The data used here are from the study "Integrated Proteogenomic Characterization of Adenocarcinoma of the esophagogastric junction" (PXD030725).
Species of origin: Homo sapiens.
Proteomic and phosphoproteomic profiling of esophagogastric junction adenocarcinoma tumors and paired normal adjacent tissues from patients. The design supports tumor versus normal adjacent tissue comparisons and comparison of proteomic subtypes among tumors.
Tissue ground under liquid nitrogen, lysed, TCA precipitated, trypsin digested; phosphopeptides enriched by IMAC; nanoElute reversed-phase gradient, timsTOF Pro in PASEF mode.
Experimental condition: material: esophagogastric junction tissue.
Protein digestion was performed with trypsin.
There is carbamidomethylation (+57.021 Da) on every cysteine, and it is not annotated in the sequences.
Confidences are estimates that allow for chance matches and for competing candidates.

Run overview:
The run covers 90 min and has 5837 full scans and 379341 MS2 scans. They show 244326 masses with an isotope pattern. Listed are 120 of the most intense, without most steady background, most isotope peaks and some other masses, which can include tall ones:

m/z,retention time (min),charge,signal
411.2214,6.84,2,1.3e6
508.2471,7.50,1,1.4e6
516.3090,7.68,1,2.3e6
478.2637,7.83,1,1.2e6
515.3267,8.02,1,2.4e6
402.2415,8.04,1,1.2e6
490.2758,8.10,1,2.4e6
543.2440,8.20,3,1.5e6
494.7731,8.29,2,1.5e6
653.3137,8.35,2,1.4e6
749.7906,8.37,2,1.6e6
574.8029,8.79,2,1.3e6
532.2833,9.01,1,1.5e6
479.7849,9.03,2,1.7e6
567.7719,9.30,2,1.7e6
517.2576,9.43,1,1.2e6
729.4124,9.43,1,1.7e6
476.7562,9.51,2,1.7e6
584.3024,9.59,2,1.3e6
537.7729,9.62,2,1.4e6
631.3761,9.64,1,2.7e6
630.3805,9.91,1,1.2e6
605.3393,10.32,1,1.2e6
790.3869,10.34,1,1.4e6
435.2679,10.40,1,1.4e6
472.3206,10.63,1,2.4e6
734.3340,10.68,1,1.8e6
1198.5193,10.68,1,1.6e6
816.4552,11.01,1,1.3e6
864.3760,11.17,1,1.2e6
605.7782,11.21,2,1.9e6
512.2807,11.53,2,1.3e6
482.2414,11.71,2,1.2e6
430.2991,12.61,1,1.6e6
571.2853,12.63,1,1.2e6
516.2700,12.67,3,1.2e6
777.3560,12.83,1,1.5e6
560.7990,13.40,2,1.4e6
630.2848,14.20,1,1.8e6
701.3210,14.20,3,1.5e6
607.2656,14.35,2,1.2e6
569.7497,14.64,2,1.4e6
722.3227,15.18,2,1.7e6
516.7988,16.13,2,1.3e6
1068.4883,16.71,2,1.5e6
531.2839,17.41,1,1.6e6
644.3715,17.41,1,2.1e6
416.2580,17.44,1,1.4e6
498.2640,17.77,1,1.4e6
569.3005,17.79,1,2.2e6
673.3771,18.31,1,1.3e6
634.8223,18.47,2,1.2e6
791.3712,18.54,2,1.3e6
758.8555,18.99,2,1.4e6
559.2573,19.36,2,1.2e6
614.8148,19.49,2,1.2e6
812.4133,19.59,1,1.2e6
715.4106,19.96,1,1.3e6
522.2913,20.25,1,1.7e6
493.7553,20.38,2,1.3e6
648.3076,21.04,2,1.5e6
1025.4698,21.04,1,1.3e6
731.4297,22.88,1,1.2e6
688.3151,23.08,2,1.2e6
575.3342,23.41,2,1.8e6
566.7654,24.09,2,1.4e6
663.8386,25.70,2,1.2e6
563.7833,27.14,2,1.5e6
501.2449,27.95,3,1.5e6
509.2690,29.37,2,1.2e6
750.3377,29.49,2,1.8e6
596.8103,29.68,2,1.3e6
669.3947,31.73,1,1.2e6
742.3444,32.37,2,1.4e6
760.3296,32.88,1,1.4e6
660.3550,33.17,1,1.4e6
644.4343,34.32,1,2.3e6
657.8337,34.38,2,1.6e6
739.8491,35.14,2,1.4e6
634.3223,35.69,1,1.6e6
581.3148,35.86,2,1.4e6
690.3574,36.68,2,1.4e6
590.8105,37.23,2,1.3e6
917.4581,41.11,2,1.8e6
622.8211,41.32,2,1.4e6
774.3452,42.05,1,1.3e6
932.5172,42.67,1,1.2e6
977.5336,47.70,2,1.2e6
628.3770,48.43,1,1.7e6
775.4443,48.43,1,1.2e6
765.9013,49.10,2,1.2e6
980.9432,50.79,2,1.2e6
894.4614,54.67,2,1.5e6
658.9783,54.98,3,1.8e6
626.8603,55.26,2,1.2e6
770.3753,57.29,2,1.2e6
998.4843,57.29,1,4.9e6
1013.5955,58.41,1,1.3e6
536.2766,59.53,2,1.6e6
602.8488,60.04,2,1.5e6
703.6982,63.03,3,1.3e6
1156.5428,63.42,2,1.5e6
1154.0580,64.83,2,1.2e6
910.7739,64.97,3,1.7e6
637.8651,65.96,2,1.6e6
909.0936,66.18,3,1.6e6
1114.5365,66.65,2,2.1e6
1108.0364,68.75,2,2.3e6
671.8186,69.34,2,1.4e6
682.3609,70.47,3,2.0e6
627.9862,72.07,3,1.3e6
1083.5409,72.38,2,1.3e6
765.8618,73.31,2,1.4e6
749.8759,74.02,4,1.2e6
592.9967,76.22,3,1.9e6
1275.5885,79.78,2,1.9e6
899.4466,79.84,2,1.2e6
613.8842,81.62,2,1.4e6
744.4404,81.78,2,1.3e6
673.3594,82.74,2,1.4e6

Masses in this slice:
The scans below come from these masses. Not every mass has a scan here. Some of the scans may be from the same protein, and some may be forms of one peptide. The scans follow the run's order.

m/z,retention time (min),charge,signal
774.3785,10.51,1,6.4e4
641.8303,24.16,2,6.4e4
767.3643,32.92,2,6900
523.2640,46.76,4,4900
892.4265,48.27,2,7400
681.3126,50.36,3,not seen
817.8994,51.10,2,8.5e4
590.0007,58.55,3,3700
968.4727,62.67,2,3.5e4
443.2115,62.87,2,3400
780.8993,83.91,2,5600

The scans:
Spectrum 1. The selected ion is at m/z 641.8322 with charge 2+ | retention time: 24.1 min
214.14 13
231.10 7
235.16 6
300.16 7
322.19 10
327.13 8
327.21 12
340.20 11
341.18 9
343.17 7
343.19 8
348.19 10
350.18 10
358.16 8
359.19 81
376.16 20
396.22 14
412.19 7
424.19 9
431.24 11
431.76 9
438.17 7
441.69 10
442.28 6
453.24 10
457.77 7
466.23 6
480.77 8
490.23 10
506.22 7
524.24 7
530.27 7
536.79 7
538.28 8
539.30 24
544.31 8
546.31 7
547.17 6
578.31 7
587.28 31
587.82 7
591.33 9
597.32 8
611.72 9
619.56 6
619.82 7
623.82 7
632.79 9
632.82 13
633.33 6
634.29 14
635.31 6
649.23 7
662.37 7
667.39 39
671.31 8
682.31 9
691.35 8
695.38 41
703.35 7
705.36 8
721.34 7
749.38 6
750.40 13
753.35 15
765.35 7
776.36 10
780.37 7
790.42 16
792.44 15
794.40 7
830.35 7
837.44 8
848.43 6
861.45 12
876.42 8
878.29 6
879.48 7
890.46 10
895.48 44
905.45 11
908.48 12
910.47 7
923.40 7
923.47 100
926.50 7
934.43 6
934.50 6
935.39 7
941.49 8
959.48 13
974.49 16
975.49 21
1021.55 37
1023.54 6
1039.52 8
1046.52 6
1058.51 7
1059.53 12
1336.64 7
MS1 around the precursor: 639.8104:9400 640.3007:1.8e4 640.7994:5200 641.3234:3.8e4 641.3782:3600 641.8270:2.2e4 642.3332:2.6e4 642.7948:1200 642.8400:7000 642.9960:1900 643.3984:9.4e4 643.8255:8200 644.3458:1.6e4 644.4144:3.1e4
Peaks accounted for:
359.19 b3
632.82 precursor-H2O²⁺
890.46 b7
341.18 b3-H2O
671.31 y5
231.10 b2
524.24 y4
Suggested sequence: TEKPRFMFNI
Confidence: 0.40
Not ruled out: none

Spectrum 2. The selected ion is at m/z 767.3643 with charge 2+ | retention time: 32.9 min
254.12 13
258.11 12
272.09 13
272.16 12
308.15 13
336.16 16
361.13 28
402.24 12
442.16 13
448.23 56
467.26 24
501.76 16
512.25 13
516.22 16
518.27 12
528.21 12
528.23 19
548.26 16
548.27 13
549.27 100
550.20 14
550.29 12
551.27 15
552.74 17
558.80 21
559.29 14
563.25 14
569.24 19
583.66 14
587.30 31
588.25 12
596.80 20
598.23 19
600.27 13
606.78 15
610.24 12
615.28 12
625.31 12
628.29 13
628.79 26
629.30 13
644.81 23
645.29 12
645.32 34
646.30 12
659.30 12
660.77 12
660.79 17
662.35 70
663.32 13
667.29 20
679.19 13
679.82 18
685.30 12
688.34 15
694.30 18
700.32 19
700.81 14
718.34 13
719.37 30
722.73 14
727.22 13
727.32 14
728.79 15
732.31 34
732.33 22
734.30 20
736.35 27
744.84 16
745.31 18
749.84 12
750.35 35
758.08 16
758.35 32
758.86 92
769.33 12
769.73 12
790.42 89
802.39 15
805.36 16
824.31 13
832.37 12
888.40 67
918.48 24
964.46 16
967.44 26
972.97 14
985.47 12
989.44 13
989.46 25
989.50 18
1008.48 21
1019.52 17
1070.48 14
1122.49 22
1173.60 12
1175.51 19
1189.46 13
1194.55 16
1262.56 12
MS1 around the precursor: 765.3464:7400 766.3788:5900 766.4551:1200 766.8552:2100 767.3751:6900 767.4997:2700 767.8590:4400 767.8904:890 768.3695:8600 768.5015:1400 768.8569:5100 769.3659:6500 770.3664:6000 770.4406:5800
Peaks accounted for:
549.27 y4
758.86 precursor-NH3²⁺
790.42 y6
662.35 y5
448.23 y3
645.32 y5-NH3
758.35 precursor-H2O²⁺
587.30 y10²⁺
361.13 b4
967.44 b10-H2O
918.48 y7
644.81 y11²⁺
558.80 y9²⁺
598.23 b7-H2O
679.82 y12-NH3²⁺
1019.52 y8
501.76 y8-NH3²⁺
688.34 y12²⁺
985.47 b10
550.29 y9-NH3²⁺
1173.60 y10
Suggested sequence: GTSDGPTQQLTWSR
Confidence: 0.99
Not ruled out: none

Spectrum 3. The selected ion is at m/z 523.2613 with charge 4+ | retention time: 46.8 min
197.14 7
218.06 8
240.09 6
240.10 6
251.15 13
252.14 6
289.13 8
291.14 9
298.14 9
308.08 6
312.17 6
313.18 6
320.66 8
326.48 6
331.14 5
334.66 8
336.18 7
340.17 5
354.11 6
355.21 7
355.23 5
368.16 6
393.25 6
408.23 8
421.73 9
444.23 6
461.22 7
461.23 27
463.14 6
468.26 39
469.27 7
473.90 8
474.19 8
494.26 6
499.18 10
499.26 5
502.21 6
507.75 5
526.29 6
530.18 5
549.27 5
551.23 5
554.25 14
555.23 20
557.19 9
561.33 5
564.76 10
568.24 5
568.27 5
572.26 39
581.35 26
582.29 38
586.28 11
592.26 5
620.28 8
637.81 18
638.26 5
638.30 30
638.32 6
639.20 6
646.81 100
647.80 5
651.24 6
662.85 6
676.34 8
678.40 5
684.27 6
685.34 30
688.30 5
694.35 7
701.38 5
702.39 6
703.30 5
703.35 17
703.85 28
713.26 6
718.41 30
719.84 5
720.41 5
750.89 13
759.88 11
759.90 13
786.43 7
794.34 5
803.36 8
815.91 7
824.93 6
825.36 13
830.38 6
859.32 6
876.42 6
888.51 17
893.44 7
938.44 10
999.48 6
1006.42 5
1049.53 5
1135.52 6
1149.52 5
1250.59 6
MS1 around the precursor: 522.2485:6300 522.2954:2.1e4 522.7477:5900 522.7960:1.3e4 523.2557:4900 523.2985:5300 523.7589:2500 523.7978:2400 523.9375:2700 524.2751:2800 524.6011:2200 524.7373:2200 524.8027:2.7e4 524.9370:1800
Peaks accounted for:
646.81 y11²⁺
468.26 y4
572.26 b5
582.29 y10²⁺
685.34 b6
638.30 y11-NH3²⁺
718.41 y6
703.85 y12²⁺+i
581.35 y5
555.23 b5-NH3
637.81 y11-H2O²⁺
888.51 y8
703.35 y12²⁺
554.25 b5-H2O
759.90 y13²⁺
251.15 int IH
750.89 y13-H2O²⁺
298.14 b3-H2O
694.35 y12-H2O²⁺
312.17 y2
355.23 int QLL
331.14 int CGI
701.38 y6-NH3
Suggested sequence: VSEQQLLEDCGIHLGVHR
Confidence: 0.99
Not ruled out: none

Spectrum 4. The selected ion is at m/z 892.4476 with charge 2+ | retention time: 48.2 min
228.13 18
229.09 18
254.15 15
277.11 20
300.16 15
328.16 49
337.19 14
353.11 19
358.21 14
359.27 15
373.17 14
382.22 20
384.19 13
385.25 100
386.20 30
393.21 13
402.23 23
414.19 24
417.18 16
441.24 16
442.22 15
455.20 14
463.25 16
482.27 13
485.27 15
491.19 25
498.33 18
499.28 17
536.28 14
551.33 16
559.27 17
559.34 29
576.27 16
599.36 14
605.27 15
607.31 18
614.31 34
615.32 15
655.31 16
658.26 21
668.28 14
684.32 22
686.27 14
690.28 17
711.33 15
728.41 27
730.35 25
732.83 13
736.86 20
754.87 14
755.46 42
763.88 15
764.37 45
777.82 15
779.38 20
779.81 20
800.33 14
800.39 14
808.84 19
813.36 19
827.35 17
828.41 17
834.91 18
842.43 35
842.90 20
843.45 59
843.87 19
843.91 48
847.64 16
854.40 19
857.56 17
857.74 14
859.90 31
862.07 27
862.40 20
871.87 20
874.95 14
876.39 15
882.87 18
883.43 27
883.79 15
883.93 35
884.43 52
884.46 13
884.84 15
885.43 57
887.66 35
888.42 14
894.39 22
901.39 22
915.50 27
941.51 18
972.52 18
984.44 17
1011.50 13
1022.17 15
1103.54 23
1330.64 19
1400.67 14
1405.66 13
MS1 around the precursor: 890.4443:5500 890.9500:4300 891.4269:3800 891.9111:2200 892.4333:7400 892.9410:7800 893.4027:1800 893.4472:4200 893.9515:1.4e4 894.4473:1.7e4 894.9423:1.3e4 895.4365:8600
Peaks accounted for:
385.25 y3
884.43 precursor-NH3²⁺+i
883.93 precursor-NH3²⁺
842.43 y7
614.31 b6
386.20 b4
883.43 precursor-H2O²⁺
842.90 y15²⁺
941.51 y8
498.33 y4
499.28 b5
711.33 b7-H2O
763.88 y13²⁺
754.87 y13-H2O²⁺
358.21 a4
482.27 b5-NH3
Suggested sequence: VSAQLDDNVDDNIPLR
Confidence: 0.99
Not ruled out: none

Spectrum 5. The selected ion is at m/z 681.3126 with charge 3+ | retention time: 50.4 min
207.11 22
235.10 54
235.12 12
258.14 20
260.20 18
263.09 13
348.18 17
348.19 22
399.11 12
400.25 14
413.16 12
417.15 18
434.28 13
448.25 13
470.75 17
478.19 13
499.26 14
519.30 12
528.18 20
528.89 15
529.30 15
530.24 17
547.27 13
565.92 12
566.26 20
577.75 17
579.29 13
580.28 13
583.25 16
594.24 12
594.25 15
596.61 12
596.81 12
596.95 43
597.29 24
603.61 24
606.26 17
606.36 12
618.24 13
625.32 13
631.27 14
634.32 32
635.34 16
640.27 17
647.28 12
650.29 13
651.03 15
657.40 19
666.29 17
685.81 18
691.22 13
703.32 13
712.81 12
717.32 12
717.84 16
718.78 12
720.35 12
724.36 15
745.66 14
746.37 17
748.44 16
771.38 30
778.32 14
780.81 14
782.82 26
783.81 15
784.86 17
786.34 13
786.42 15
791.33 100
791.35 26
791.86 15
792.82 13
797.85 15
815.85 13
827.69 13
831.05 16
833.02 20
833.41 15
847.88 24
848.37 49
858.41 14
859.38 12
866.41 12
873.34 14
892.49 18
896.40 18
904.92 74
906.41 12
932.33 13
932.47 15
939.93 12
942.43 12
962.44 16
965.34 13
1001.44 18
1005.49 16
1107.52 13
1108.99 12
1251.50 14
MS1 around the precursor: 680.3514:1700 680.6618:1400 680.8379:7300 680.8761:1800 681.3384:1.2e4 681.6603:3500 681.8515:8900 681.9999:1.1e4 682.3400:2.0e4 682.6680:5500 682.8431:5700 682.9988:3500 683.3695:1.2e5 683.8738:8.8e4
Peaks accounted for:
791.33 y13²⁺
634.32 y6
771.38 y7
782.82 y13-NH3²⁺
847.88 y14²⁺
348.19 b3
260.20 y2
1005.49 y9
583.25 y10²⁺
858.41 y8
519.30 y5
647.28 y11²⁺
939.93 y16²⁺
Suggested sequence: YALICQQCFSHN[Deamidated]GMALK
Confidence: 0.98
Not ruled out: none

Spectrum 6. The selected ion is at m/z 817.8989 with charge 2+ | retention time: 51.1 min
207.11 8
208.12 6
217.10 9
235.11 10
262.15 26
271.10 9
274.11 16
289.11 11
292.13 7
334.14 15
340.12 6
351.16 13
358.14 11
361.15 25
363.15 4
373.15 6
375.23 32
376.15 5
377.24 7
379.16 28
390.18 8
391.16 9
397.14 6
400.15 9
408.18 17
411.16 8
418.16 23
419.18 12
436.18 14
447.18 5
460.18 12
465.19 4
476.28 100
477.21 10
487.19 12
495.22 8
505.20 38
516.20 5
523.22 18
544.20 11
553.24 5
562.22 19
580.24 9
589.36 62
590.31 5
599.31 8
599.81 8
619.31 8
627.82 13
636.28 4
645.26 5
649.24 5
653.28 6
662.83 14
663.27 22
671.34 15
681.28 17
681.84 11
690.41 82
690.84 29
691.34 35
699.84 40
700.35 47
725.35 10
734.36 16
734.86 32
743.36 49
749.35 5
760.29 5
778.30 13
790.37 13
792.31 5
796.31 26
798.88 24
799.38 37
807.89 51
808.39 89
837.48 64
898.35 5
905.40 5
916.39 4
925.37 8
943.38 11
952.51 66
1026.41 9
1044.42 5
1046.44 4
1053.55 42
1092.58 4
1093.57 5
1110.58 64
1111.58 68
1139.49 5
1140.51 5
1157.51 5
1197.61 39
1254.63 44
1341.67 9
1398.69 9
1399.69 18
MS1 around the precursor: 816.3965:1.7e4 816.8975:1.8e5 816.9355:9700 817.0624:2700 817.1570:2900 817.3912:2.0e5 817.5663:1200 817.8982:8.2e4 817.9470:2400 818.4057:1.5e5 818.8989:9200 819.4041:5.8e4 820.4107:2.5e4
Peaks accounted for:
690.41 y6
505.20 b6-H2O
379.16 b4
361.15 b4-H2O
418.16 b5-H2O
523.22 b6
408.18 a5
436.18 b5
351.16 a4
235.11 b2
217.10 b2-H2O
495.22 a6
207.11 a2
292.13 b3
Suggested sequence: FSGSGSATSYSLTITR
Confidence: 0.90
Not ruled out: none

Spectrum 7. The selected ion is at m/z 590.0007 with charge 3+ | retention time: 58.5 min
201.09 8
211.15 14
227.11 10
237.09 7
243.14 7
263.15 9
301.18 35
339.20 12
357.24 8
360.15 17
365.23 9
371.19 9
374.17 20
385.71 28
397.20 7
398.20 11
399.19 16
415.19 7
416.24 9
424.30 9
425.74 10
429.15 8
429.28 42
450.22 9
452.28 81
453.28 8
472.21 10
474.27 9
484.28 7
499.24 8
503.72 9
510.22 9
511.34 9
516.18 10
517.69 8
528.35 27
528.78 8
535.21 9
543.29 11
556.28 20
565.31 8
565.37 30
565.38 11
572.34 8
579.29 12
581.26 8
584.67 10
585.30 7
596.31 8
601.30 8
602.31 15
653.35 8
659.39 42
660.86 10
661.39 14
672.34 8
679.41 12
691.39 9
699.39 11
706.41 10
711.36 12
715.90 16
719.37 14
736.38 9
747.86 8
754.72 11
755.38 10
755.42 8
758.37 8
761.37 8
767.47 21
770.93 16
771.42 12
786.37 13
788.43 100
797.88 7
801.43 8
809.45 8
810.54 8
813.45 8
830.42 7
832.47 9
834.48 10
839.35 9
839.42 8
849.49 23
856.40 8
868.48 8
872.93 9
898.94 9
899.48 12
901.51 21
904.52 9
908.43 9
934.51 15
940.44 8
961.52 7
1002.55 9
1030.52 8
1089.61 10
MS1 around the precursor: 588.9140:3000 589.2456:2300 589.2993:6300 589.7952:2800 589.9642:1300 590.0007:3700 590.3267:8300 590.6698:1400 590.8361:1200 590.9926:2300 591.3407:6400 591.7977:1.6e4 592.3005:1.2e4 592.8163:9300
Peaks accounted for:
788.43 y7
452.28 b4
429.28 y4
659.39 y6
301.18 y3
565.37 b5
385.71 y7-H2O²⁺
528.35 y5
849.49 b8-H2O
901.51 y8
374.17 int IEM
770.93 y14-NH3²⁺
602.31 y11²⁺
661.39 b6-H2O
211.15 b2
771.42 y7-NH3
339.20 b3
679.41 b6
706.41 y13-H2O²⁺
1089.61 y10
1002.55 y9
Suggested sequence: PIQIINSTIEMVKPGK
Confidence: 0.99
Not ruled out: none

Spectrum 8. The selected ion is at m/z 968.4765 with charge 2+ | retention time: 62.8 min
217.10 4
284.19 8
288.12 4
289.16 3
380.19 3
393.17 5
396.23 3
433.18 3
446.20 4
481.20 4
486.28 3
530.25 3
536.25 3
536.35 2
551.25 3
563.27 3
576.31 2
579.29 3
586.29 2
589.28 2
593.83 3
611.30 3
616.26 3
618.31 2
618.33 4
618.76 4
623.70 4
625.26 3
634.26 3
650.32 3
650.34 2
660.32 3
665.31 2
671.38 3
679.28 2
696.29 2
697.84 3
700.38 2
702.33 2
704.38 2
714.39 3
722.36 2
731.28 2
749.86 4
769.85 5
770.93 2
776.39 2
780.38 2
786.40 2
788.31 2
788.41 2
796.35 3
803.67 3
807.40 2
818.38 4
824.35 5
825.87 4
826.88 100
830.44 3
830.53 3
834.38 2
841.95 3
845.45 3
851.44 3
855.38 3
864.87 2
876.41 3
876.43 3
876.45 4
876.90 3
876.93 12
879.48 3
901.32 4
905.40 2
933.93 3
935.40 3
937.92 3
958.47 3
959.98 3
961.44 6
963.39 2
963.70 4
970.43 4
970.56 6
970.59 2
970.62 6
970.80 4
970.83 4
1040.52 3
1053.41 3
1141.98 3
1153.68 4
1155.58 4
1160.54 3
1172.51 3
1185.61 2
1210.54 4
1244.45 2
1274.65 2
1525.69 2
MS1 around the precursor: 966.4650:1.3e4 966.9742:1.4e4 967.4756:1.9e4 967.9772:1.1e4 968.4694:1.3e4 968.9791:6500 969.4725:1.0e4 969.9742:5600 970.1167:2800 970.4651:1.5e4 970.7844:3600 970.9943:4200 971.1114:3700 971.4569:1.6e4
Peaks accounted for:
826.88 y18²⁺
284.19 b3
769.85 y17-NH3²⁺
818.38 y18-NH3²⁺
481.20 int PGPDGG
876.41 y19²⁺
289.16 y3
1040.52 y10-H2O
650.34 b7
Suggested sequence: LAVPGPDGGGGTGPWWAAGGR
Confidence: 0.60
Not ruled out: none

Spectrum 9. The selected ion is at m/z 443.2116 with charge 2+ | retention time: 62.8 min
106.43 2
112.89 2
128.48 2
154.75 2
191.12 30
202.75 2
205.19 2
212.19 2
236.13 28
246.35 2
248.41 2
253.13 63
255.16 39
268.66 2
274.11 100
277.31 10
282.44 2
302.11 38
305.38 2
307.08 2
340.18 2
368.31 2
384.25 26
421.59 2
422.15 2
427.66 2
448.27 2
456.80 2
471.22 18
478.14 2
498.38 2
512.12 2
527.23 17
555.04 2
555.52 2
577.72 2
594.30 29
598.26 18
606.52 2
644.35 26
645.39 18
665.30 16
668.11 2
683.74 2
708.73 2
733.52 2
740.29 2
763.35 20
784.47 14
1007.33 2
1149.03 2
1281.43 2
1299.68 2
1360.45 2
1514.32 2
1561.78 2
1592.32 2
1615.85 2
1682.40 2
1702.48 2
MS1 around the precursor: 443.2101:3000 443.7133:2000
Peaks accounted for:
527.23 b4
Suggested sequence: WPQDPSR
Confidence: 0.60
Not ruled out: none

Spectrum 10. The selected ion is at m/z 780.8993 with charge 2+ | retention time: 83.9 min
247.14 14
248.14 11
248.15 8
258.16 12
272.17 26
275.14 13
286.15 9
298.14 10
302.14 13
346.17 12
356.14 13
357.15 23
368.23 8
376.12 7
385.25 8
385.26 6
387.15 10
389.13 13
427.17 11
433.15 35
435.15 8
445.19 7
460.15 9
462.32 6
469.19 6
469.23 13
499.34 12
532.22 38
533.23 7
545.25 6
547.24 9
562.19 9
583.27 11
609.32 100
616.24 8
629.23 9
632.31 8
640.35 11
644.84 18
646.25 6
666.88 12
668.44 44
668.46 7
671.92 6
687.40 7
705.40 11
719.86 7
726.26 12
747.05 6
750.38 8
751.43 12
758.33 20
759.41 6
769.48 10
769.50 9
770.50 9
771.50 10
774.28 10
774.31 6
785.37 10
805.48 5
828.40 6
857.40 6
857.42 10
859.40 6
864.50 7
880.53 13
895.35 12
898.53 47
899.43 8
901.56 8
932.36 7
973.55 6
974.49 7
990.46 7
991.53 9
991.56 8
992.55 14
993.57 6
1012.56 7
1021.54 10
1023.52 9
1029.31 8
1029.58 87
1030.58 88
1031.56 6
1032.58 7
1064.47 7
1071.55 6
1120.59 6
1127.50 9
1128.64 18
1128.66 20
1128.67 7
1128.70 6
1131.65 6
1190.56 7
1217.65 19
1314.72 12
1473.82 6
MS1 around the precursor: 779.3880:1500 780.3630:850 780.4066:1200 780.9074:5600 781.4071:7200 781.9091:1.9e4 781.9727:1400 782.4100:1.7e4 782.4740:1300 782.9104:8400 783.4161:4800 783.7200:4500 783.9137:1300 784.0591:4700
Peaks accounted for:
1030.58 y9+i
1029.58 y9
898.53 y8
668.44 y6
532.22 b4
433.15 b3
272.17 y2
1128.64 y10
880.53 y8-H2O
1314.72 y11
774.28 b6-H2O
769.50 y7
368.23 y3-NH3
385.25 y3
1012.56 y9-NH3
932.36 b8-H2O
Suggested sequence: DMWVMETGLLLPR
Confidence: 0.99
Not ruled out: none

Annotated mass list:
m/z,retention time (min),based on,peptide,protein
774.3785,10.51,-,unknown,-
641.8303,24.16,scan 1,TEKPRFMFNI (only a guess),"CHD3, if the peptide is right"
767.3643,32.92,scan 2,GTSDGPTQQLTWSR,CD19
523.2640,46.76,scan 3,VSEQQLLEDCGIHLGVHR,SARM1
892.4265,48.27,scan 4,VSAQLDDNVDDNIPLR,SNX13
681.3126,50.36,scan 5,YALICQQCFSHN[Deamidated]GMALK,LNPK
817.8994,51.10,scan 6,FSGSGSATSYSLTITR,-
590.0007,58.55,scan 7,PIQIINSTIEMVKPGK,VPS26C
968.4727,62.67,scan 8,LAVPGPDGGGGTGPWWAAGGR (uncertain),"SARM1, if the peptide is right"
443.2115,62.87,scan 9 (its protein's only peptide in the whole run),WPQDPSR (uncertain),"PIGV, if the peptide is right (rests on one peptide)"
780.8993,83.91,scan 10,DMWVMETGLLLPR,CD19

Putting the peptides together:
- Scans 2 and 10: 2 peptides of B-lymphocyte antigen CD19 (CD19, P15391). These scans cover residues 41-54 and 238-250 of its 556 residues.